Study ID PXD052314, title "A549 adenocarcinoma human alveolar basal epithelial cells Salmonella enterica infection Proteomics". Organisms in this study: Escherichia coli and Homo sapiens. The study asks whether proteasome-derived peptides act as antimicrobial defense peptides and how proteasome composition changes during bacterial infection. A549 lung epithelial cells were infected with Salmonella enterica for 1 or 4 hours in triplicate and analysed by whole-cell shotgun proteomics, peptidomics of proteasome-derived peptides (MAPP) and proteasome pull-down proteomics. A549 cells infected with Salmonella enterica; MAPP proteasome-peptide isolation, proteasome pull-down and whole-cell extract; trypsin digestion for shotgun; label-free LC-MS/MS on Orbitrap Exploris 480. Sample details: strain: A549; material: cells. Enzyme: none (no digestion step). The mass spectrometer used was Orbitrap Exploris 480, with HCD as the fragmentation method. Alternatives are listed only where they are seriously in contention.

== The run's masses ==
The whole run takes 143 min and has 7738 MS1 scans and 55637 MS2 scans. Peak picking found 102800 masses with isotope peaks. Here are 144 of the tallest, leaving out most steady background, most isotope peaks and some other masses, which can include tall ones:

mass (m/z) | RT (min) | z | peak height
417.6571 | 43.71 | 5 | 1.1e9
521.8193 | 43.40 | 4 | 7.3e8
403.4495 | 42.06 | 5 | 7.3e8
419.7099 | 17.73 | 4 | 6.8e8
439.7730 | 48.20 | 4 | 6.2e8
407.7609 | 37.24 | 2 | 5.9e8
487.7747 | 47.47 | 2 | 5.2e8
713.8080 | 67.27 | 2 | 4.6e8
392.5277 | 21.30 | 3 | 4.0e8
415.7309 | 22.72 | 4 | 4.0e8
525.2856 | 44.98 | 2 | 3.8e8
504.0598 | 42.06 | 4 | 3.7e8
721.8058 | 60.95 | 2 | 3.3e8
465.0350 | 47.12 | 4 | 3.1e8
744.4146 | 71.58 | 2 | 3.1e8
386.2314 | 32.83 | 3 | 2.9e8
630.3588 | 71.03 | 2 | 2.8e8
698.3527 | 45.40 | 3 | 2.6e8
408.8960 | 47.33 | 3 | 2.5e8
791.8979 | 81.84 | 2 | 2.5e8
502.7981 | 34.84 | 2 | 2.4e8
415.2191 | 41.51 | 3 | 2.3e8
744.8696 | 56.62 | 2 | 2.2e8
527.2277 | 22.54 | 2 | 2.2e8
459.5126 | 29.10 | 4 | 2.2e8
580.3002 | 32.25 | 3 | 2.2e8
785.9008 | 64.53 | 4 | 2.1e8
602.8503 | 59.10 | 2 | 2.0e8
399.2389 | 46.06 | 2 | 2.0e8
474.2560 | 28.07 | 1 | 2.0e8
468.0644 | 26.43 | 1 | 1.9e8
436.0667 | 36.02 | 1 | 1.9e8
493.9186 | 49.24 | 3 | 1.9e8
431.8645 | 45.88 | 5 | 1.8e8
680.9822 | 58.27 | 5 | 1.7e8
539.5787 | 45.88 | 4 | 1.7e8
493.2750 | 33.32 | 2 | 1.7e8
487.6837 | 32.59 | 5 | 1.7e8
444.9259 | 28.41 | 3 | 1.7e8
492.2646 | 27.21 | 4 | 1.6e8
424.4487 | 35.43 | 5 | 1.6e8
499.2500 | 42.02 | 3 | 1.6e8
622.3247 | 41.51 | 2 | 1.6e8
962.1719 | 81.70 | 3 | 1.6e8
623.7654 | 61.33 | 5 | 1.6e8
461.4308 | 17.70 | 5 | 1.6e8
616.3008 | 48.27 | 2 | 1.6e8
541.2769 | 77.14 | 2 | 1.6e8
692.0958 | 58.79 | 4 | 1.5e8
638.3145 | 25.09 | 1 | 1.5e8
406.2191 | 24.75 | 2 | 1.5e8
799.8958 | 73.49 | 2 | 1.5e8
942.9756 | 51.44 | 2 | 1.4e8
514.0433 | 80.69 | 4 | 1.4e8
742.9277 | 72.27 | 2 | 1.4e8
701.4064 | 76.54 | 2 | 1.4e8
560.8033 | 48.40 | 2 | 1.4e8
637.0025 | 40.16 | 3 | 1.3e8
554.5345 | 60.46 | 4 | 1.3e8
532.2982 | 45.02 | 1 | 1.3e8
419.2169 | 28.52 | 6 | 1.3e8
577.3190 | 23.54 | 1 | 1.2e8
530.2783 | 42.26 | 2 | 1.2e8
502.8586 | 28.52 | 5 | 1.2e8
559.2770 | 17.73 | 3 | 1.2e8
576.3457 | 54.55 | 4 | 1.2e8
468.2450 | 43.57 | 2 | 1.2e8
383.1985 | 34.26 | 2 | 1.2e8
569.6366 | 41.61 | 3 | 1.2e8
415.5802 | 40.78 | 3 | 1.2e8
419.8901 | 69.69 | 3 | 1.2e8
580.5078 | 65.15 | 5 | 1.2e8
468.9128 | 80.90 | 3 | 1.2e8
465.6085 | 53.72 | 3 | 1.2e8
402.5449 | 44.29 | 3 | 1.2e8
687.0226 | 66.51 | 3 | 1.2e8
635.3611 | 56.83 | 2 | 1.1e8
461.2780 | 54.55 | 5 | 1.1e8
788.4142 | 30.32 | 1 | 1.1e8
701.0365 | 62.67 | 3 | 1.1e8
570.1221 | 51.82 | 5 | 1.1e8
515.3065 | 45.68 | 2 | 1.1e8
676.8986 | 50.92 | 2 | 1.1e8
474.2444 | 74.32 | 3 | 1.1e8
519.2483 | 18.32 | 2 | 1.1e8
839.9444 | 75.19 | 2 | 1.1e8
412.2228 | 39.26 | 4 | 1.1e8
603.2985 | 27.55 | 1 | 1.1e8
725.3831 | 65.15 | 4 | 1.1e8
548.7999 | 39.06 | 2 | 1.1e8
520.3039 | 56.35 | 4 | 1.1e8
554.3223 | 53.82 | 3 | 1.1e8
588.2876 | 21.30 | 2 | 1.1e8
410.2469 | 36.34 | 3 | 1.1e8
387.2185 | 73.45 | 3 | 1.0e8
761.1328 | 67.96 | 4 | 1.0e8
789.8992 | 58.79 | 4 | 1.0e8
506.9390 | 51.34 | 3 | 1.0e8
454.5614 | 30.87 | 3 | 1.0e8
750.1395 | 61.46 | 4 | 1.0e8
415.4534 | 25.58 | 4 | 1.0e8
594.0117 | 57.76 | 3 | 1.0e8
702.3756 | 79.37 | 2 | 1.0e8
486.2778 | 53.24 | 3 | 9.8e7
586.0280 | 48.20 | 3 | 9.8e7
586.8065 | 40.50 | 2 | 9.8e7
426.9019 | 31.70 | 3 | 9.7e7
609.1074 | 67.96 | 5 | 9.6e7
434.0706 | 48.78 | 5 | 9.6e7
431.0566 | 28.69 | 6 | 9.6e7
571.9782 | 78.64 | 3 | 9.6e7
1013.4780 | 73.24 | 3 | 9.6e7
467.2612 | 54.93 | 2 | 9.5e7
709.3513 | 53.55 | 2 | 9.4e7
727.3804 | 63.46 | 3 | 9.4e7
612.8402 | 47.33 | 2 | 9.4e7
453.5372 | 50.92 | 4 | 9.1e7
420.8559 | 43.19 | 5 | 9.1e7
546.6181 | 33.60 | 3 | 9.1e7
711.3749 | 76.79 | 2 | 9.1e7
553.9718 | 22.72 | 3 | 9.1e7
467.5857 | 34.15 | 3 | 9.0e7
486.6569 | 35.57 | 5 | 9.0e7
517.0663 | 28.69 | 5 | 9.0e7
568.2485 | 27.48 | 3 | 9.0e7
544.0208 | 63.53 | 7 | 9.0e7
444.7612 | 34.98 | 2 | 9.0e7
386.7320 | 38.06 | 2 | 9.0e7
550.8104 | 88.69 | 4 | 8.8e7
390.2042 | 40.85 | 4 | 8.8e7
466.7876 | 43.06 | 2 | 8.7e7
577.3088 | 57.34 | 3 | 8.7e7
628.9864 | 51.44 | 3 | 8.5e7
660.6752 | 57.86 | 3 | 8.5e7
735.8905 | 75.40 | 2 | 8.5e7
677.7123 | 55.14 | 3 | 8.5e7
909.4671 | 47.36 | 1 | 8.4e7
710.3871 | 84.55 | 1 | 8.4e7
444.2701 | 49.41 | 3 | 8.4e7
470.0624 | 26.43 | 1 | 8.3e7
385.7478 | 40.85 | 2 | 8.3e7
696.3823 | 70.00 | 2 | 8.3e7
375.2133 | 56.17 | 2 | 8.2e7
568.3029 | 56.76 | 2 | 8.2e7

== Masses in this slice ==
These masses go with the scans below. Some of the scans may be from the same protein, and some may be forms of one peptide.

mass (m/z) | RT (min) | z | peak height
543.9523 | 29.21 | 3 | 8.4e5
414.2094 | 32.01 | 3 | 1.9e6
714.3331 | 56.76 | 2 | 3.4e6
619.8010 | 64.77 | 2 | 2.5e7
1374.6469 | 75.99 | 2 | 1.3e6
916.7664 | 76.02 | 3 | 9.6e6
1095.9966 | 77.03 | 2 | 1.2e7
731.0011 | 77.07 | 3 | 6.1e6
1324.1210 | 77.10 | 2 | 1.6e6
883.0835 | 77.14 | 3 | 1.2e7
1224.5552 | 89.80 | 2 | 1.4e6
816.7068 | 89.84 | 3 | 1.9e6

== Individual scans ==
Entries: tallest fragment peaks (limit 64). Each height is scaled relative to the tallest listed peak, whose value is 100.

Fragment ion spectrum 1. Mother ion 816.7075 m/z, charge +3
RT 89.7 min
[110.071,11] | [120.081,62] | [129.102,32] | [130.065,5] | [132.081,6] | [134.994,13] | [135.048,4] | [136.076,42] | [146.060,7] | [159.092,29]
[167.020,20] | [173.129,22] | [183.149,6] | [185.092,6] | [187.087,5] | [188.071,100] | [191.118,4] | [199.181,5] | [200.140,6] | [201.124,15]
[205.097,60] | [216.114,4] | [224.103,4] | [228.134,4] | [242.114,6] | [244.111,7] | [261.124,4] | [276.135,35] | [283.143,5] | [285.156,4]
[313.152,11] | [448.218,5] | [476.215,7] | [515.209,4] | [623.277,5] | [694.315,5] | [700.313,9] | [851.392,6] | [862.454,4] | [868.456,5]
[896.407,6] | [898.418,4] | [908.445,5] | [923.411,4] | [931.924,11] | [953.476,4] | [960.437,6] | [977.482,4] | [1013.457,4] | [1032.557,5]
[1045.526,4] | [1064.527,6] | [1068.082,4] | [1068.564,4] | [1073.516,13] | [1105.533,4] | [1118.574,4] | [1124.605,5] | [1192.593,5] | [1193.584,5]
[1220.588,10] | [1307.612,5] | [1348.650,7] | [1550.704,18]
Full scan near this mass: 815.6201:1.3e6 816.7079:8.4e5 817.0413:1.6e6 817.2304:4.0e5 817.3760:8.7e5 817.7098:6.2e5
Ions assigned: y1 205.097 | y2 276.135 | y8 898.418 | b2 244.111 | b6 700.313 | b8 960.437 | b9 1073.516 | b10 1220.588 | b11 1348.650 | b13 1550.704 | b16^2 896.407 | b17^2 931.924 | b18^2 1013.457 | y1-H2O 187.087 | b17-NH3^2 923.411 | a2 216.114 | a9 1045.526 | a10 1192.593 | internal PS 185.092 | internal PSG-H2O 224.103 | internal PSG 242.114 | internal PY 261.124 | internal PSGA 313.152 | internal PSGAY 476.215 | imm(F) 120.081 | imm(Y) 136.076 | imm(W) 159.092
Top hit: GWNEGRPYLFQSDPSGAYFAW (0.99)

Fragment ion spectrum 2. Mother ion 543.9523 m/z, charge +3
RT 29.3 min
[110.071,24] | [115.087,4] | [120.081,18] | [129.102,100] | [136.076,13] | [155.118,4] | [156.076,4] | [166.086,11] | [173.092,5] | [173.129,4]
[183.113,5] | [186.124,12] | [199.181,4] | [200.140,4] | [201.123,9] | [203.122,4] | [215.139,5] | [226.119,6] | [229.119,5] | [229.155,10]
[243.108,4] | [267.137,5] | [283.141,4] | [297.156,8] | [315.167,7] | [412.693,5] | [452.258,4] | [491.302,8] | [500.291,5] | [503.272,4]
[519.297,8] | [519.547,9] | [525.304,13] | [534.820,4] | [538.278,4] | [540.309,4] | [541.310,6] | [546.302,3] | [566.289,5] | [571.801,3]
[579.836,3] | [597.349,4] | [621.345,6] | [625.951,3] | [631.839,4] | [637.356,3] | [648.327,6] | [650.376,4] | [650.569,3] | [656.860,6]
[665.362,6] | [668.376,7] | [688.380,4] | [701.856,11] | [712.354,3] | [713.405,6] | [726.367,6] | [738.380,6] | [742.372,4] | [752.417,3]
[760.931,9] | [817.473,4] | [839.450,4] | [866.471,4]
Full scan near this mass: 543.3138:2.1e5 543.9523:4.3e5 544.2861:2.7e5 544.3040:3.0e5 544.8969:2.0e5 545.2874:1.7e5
Ions assigned: y1 166.086 | y2 267.137 | y4 452.258 | y5 566.289 | y6 665.362 | b2 200.140 | b5 503.272 | b7 688.380 | y6-NH3 648.327 | y14-H2O^2 742.372 | b2-NH3 183.113 | precursor-NH3^3 538.278 | imm(F) 120.081 | imm(Y) 136.076
Top hit: KATAMGKNYVNGKTF (0.99)

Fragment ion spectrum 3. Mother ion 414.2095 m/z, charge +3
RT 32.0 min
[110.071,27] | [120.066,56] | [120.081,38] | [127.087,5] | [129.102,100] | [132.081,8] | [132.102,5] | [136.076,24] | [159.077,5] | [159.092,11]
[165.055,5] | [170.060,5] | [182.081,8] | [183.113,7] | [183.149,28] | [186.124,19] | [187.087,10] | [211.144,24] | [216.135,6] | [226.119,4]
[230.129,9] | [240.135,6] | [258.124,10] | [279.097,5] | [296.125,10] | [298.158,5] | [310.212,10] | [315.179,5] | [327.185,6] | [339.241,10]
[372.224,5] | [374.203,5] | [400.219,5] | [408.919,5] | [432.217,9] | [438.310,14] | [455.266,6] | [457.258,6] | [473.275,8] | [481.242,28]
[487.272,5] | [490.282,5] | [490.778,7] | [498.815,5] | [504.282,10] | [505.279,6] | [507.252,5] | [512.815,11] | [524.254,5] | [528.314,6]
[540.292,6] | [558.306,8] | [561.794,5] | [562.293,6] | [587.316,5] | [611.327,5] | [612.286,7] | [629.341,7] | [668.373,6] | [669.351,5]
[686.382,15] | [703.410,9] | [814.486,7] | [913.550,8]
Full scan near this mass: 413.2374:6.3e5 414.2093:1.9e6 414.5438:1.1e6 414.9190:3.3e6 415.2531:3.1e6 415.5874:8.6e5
Ions assigned: y1 182.081 | y2 296.125 | y4 481.242 | y5 612.286 | b2 258.124 | b4 457.258 | b5 558.306 | b6 629.341 | b6^2 315.179 | y2-NH3 279.097 | b5-H2O 540.292 | b6-H2O 611.327 | a2 230.129 | internal KATA 372.224 | imm(Y) 136.076 | imm(W) 159.092
Top hit: AWKATAMGKNY (0.99)

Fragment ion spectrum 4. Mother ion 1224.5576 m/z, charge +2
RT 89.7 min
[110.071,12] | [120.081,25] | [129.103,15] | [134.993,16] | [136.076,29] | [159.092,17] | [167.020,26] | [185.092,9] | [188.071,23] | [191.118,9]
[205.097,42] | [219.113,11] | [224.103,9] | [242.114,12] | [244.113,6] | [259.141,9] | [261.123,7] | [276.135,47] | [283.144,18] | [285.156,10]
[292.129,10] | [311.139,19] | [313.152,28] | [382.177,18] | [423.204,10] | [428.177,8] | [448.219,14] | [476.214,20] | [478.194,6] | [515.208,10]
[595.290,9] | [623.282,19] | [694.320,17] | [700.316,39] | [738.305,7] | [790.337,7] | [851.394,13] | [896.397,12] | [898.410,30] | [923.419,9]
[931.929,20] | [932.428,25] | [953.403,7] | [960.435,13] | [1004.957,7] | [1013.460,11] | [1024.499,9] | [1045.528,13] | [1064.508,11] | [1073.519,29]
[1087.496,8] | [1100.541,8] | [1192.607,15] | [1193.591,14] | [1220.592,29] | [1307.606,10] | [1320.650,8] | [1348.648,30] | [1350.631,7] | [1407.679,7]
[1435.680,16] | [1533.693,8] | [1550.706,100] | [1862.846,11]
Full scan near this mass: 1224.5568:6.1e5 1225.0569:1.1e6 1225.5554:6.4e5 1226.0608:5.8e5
The same neutral mass as scan 1, in a different charge state and at about the same time. The peaks in common include scan 1's b10, b11, b13, b17^2, b18^2, y1, y2 and y8.
Ions assigned: y1 205.097 | y2 276.135 | y3 423.204 | y8 898.410 | b6 700.316 | b8 960.435 | b9 1073.519 | b10 1220.592 | b11 1348.648 | b12 1435.680 | b13 1550.706 | b17 1862.846 | b17^2 931.929 | b18^2 1013.460 | b13-NH3 1533.693 | b17-NH3^2 923.419 | a9 1045.528 | a11 1320.650 | a12 1407.679 | internal PS 185.092 | internal FA-CO 191.118 | internal FA 219.113 | internal PSG-H2O 224.103 | internal PSG 242.114 | internal PY 261.123 | internal YF-CO 283.144 | internal GAY 292.129 | internal YF 311.139 | internal PSGA 313.152 | internal AYF 382.177 | internal QSDP 428.177 | internal PSGAY 476.214 | internal FQSD 478.194 | internal PSGAYF 623.282 | imm(F) 120.081 | imm(Y) 136.076 | imm(W) 159.092 | b17^2+i 932.428
Top hit: GWNEGRPYLFQSDPSGAYFAW (0.99)

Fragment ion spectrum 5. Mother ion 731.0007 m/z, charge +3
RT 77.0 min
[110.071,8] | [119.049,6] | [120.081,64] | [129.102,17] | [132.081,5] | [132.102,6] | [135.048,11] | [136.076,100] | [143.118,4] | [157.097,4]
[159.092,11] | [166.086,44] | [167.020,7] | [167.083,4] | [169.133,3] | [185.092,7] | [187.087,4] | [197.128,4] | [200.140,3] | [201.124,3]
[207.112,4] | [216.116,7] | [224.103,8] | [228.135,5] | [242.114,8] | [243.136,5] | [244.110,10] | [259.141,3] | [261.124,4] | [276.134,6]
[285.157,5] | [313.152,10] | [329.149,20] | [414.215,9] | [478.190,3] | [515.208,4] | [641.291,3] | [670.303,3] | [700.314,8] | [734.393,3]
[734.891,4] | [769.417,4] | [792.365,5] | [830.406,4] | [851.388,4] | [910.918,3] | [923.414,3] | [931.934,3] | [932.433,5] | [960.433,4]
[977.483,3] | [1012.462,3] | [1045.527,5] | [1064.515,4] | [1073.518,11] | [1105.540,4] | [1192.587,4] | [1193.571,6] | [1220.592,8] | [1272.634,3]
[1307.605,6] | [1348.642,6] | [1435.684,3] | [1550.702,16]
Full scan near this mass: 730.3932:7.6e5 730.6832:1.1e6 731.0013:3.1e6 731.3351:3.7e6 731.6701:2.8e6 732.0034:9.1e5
Compared with scan 4, the neutral mass is about 257.12 Da lighter. The peaks in common include scan 4's b6, b8, b9, b10, b11, b12, b13 and b17^2. Moved by the same mass: that scan's y3 to 166.086 (y1 here), y8 to 641.291 (y6 here).
Ions assigned: y1 166.086 | y2 329.149 | y6 641.291 | b2 244.110 | b6 700.314 | b8 960.433 | b9 1073.518 | b10 1220.592 | b11 1348.642 | b12 1435.684 | b13 1550.702 | b17^2 931.934 | b17-NH3^2 923.414 | a2 216.116 | a8 932.433 | a9 1045.527 | a10 1192.587 | internal PS-CO 157.097 | internal PS-H2O 167.083 | internal PS 185.092 | internal PSG-H2O 224.103 | internal PSG 242.114 | internal PY 261.124 | internal FQ 276.134 | internal PSGA 313.152 | internal FQSD 478.190 | imm(F) 120.081 | imm(Y) 136.076 | imm(W) 159.092
Top hit: GWNEGRPYLFQSDPSGAYF (0.99)

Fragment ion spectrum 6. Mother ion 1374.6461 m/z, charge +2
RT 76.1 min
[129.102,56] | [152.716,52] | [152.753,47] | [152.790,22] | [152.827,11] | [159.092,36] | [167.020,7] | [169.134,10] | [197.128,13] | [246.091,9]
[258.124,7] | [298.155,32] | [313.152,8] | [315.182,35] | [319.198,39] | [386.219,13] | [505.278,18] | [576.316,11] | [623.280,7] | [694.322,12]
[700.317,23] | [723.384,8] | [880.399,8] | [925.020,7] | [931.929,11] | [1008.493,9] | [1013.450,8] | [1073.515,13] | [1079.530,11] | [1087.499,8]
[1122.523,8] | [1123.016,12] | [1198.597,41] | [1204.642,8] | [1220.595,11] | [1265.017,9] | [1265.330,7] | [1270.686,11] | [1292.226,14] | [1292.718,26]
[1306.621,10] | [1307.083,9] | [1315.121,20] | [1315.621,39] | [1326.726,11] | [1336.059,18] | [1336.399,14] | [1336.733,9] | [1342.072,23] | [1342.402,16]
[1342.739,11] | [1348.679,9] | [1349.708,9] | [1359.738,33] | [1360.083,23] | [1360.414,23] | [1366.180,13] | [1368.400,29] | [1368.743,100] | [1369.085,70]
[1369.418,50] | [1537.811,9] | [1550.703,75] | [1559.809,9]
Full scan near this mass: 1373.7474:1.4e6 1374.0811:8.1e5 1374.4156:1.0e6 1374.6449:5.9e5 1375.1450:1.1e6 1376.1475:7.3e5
Against scan 1, the neutral mass is about 300.18 Da heavier. The peaks in common include that scan's b6, b9, b10, b13, b17^2 and b18^2. Moved by the same mass: scan 1's y1 to 505.278 (y4 here), y2 to 576.316 (y5 here), y8 to 1198.597 (y11 here).
Ions assigned: y3 319.198 | y4 505.278 | y5 576.316 | y6 723.384 | y11 1198.597 | b6 700.317 | b9 1073.515 | b10 1220.595 | b13 1550.703 | b17^2 931.929 | b18^2 1013.450 | b20^2 1122.523 | b23^2 1315.121 | internal PSGA 313.152 | internal AWK 386.219 | internal PSGAYF 623.280 | imm(W) 159.092 | b20^2+i 1123.016 | b23^2+i 1315.621
Top hit: GWNEGRPYLFQSDPSGAYFAWKAT (0.90)

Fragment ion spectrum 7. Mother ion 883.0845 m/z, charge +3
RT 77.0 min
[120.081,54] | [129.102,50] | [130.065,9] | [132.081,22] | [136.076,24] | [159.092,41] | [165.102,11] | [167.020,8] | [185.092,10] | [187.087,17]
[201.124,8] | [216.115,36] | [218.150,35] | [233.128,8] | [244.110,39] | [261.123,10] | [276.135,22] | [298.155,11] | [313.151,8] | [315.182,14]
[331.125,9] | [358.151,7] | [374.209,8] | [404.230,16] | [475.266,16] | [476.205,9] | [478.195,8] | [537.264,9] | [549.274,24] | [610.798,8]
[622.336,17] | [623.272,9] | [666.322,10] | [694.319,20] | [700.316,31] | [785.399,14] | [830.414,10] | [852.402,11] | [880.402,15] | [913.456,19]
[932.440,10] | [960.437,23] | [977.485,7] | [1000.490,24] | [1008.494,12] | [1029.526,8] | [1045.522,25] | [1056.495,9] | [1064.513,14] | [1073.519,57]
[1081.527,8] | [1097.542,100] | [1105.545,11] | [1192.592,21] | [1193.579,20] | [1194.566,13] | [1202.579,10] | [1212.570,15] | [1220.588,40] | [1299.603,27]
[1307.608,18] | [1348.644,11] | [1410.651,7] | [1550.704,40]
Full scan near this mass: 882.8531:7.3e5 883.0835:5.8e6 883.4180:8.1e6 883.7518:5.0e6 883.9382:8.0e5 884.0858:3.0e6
Against scan 6, this peptide measures about 101.05 Da lighter. Recurring here: scan 6's b6, b9, b10 and b13. Moved by the same mass: scan 6's y3 to 218.150 (y2 here), y4 to 404.230 (y3 here), y5 to 475.266 (y4 here), y6 to 622.336 (y5 here), y11 to 1097.542 (y10 here).
Ions assigned: y2 218.150 | y3 404.230 | y4 475.266 | y5 622.336 | y6 785.399 | y8 913.456 | y9 1000.490 | y10 1097.542 | y10^2 549.274 | y11 1212.570 | y12 1299.603 | y21^2 1202.579 | b2 244.110 | b3 358.151 | b6 700.316 | b8 960.437 | b9 1073.519 | b9^2 537.264 | b10 1220.588 | b10^2 610.798 | b11 1348.644 | b13 1550.704 | y2-NH3 201.124 | y11-H2O 1194.566 | y21-H2O^2 1193.579 | b9-NH3 1056.495 | a2 216.115 | a8 932.440 | a9 1045.522 | a10 1192.592 | internal PS 185.092 | internal PY-CO 233.128 | internal PY 261.123 | internal FQ 276.135 | internal PSGA 313.151 | internal WK 315.182 | internal QSD 331.125 | internal PYL 374.209 | internal FQSD 478.195 | imm(F) 120.081 | imm(Y) 136.076 | imm(W) 159.092
Top hit: GWNEGRPYLFQSDPSGAYFAWKA (0.99)

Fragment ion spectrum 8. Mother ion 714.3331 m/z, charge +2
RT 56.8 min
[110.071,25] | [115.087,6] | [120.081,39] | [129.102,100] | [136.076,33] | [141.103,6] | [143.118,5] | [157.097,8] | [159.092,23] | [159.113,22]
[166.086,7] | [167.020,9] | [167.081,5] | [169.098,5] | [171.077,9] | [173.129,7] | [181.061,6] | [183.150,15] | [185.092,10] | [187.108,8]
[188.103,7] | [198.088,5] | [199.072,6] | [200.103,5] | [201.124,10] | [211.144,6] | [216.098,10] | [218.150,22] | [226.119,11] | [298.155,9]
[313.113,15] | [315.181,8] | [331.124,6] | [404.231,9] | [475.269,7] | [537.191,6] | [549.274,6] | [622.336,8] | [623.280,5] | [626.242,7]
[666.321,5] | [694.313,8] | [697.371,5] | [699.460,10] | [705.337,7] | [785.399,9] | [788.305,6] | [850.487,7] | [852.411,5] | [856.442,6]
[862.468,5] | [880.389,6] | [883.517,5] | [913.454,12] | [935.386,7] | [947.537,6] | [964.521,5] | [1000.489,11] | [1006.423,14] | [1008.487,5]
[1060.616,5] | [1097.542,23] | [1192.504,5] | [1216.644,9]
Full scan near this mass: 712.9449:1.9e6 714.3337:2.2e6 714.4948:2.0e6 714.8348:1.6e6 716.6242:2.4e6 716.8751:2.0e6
Compared with scan 7, the neutral mass is about 1219.58 Da lighter. Shared peaks include scan 7's y3, y4, y5, y6, y8, y9, y10 and y10^2. Moved by the same mass: scan 7's b13 to 331.124 (b3 here).
Ions assigned: y2 218.150 | y3 404.231 | y4 475.269 | y5 622.336 | y6 785.399 | y7 856.442 | y8 913.454 | y9 1000.489 | y10 1097.542 | y10^2 549.274 | b2 216.098 | b3 331.124 | y2-NH3 201.124 | b2-H2O 198.088 | b2-NH3 199.072 | b3-H2O 313.113 | b7-NH3 626.242 | b9-H2O 935.386 | b10-H2O 1006.423 | b11-H2O 1192.504 | a2 188.103 | precursor-H2O^2 705.337 | internal PS-CO 157.097 | internal PS-H2O 167.081 | internal PS 185.092 | internal WK 315.181 | internal PSGAYF 623.280 | imm(F) 120.081 | imm(Y) 136.076 | imm(W) 159.092
Top hit: QSDPSGAYFAWKA (0.99)

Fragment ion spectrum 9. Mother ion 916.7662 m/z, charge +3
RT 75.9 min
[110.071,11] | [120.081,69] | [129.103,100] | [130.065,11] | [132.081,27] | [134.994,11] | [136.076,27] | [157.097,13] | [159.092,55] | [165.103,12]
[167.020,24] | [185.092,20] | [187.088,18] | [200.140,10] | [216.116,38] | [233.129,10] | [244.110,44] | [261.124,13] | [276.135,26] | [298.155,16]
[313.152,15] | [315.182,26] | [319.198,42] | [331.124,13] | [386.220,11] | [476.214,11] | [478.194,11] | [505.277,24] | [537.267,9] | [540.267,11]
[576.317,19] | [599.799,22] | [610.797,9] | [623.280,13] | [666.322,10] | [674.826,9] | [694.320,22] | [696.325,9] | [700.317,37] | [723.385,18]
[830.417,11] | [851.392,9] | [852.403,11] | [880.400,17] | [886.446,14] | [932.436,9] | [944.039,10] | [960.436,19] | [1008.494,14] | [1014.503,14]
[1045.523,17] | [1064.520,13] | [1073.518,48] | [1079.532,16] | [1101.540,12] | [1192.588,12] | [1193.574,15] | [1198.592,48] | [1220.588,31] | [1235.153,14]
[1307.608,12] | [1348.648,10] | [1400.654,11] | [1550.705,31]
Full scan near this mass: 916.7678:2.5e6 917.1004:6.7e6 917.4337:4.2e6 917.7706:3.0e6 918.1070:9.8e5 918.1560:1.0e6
The same neutral mass as scan 6, in a different charge state and at about the same time. Recurring here: scan 6's b9, b10, b13, y3, y4, y5, y6 and y11.
Ions assigned: y3 319.198 | y4 505.277 | y5 576.317 | y6 723.385 | y7 886.446 | y9 1014.503 | y10 1101.540 | y11 1198.592 | y11^2 599.799 | y13 1400.654 | b2 244.110 | b6 700.317 | b8 960.436 | b9 1073.518 | b9^2 537.267 | b10 1220.588 | b10^2 610.797 | b11 1348.648 | b11^2 674.826 | b13 1550.705 | a2 216.116 | a8 932.436 | a9 1045.523 | a10 1192.588 | internal PS-CO 157.097 | internal PS 185.092 | internal KA 200.140 | internal PY-CO 233.129 | internal PY 261.124 | internal FQ 276.135 | internal PSGA 313.152 | internal WK 315.182 | internal QSD 331.124 | internal AWK 386.220 | internal PSGAY 476.214 | internal FQSD 478.194 | internal PSGAYF 623.280 | imm(F) 120.081 | imm(Y) 136.076 | imm(W) 159.092
Top hit: GWNEGRPYLFQSDPSGAYFAWKAT (0.99)

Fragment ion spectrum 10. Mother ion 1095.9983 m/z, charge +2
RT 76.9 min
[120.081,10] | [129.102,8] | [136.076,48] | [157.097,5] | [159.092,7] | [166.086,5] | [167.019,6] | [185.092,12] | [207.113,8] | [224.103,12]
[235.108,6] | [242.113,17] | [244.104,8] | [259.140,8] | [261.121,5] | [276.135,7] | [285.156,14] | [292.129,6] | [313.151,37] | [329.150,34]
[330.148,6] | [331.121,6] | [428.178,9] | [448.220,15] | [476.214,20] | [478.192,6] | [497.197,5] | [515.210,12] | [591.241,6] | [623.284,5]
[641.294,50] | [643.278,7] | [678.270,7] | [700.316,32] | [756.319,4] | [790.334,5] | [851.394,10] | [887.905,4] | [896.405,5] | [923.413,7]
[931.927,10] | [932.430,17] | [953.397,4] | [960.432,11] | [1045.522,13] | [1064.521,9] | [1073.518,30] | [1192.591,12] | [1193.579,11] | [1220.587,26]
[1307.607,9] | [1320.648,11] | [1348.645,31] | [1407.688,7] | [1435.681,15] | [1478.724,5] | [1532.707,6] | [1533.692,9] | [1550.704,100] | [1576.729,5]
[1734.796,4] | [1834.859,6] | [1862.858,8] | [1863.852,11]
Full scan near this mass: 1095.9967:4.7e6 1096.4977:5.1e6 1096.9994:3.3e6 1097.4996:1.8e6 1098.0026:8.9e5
Same neutral mass as scan 5, in a different charge state and at about the same time. The peaks in common include that scan's b10, b11, b12, b13, b17^2, y1, y2 and y6.
Ions assigned: y1 166.086 | y2 329.150 | y6 641.294 | y7 756.319 | b6 700.316 | b8 960.432 | b9 1073.518 | b10 1220.587 | b11 1348.645 | b12 1435.681 | b13 1550.704 | b15 1734.796 | b16^2 896.405 | b17 1862.858 | b17^2 931.927 | y6-H2O 623.284 | y9-H2O 953.397 | b17-NH3^2 923.413 | a9 1045.522 | a10 1192.591 | a11 1320.648 | a12 1407.688 | a17 1834.859 | internal PS-CO 157.097 | internal PS 185.092 | internal AY-CO 207.113 | internal PSG-H2O 224.103 | internal AY 235.108 | internal PSG 242.113 | internal FQ 276.135 | internal GAY 292.129 | internal PSGA 313.151 | internal QSDP 428.178 | internal PSGAY 476.214 | internal FQSD 478.192 | imm(F) 120.081 | imm(Y) 136.076 | imm(W) 159.092 | b17^2+i 932.430 | b17+i 1863.852
Top hit: GWNEGRPYLFQSDPSGAYF (0.99)

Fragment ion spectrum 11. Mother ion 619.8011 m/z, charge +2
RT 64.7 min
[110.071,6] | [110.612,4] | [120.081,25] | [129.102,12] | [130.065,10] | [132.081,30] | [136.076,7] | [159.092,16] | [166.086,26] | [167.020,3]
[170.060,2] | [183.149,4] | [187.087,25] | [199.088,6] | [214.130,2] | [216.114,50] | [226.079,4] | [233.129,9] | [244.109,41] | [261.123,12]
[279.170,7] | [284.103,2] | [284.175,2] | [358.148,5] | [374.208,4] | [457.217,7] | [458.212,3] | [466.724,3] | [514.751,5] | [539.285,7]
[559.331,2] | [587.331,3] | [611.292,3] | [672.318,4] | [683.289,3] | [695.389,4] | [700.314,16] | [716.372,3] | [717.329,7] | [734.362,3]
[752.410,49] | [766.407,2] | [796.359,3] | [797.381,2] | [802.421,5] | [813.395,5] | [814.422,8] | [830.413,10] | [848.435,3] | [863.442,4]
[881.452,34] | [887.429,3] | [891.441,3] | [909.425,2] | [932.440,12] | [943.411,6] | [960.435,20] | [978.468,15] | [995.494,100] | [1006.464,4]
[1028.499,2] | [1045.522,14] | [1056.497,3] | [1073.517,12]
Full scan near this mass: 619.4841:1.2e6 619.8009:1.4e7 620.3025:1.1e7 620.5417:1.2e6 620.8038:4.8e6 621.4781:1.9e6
Relative to scan 5, the neutral mass is about 952.39 Da lighter. The peaks in common include that scan's b2, b6, b8, b9 and y1.
Ions assigned: y1 166.086 | y2 279.170 | y4 539.285 | y5 695.389 | y6 752.410 | y7 881.452 | y8 995.494 | b2 244.109 | b3 358.148 | b6 700.314 | b8 960.435 | b9 1073.517 | y7-H2O 863.442 | y8-NH3 978.468 | b6-NH3 683.289 | b8-NH3 943.411 | b9-NH3 1056.497 | a2 216.114 | a6 672.318 | a8 932.440 | a9 1045.522 | precursor-NH3^2 611.292 | internal GR 214.130 | internal PY-CO 233.129 | internal PY 261.123 | internal PYL 374.208 | internal NEGR 457.217 | imm(F) 120.081 | imm(Y) 136.076 | imm(W) 159.092
Top hit: GWNEGRPYLF (0.99)

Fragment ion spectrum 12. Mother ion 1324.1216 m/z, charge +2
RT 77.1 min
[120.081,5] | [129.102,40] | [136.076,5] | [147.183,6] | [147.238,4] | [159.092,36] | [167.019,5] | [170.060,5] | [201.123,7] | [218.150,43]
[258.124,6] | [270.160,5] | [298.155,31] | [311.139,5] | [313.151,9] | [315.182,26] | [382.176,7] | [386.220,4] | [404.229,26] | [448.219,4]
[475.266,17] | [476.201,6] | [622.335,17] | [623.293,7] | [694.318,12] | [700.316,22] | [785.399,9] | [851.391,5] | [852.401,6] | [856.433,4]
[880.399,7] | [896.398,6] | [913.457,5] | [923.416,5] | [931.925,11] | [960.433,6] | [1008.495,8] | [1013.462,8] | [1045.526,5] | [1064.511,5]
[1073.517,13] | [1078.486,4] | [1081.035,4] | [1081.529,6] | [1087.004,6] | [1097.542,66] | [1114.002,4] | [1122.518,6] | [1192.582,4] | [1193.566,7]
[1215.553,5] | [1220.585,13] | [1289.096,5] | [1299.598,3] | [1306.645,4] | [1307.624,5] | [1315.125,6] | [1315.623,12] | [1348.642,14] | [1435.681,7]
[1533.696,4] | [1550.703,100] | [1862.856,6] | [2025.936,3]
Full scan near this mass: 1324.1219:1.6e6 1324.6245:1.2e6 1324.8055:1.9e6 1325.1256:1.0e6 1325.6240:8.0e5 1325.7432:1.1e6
Same neutral mass as scan 7, in a different charge state and at about the same time. The peaks in common include that scan's y2, y3, y4, y5, y6, y8, y10 and y12.
Ions assigned: y2 218.150 | y3 404.229 | y4 475.266 | y5 622.335 | y6 785.399 | y7 856.433 | y8 913.457 | y10 1097.542 | y12 1299.598 | y19^2 1081.035 | b6 700.316 | b8 960.433 | b9 1073.517 | b10 1220.585 | b11 1348.642 | b12 1435.681 | b13 1550.703 | b17 1862.856 | b17^2 931.925 | b18^2 1013.462 | b20^2 1122.518 | b21^2 1215.553 | y2-NH3 201.123 | y3-H2O 386.220 | y21-H2O^2 1193.566 | b17-NH3^2 923.416 | b19-NH3^2 1078.486 | b20-NH3^2 1114.002 | a9 1045.526 | precursor-H2O^2 1315.125 | internal AW 258.124 | internal YF 311.139 | internal PSGA 313.151 | internal WK 315.182 | internal AYF 382.176 | imm(F) 120.081 | imm(Y) 136.076 | imm(W) 159.092 | y19^2+i 1081.529 | precursor-H2O^2+i 1315.623
Top hit: GWNEGRPYLFQSDPSGAYFAWKA (0.99)

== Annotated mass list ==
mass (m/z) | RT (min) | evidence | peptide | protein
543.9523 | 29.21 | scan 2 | KATAMGKNYVNGKTF | PSMA2
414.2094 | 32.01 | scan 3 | AWKATAMGKNY | PSMA2
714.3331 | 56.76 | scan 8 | QSDPSGAYFAWKA | PSMA2
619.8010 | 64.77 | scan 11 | GWNEGRPYLF | PSMA2
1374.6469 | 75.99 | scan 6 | GWNEGRPYLFQSDPSGAYFAWKAT | PSMA2
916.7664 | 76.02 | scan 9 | GWNEGRPYLFQSDPSGAYFAWKAT | PSMA2
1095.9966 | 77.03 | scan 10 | GWNEGRPYLFQSDPSGAYF | PSMA2
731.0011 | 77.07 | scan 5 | GWNEGRPYLFQSDPSGAYF | PSMA2
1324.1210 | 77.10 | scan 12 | GWNEGRPYLFQSDPSGAYFAWKA | PSMA2
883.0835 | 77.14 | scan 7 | GWNEGRPYLFQSDPSGAYFAWKA | PSMA2
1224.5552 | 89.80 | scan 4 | GWNEGRPYLFQSDPSGAYFAW | PSMA2
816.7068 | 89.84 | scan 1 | GWNEGRPYLFQSDPSGAYFAW | PSMA2

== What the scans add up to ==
- Scans 1, 2, 3, 4, 5, 6, 7, 8, 9, 10, 11 and 12: 8 peptides of Proteasome subunit alpha type-2 (PSMA2, P25787). These scans cover residues 138-173 of its 234 residues.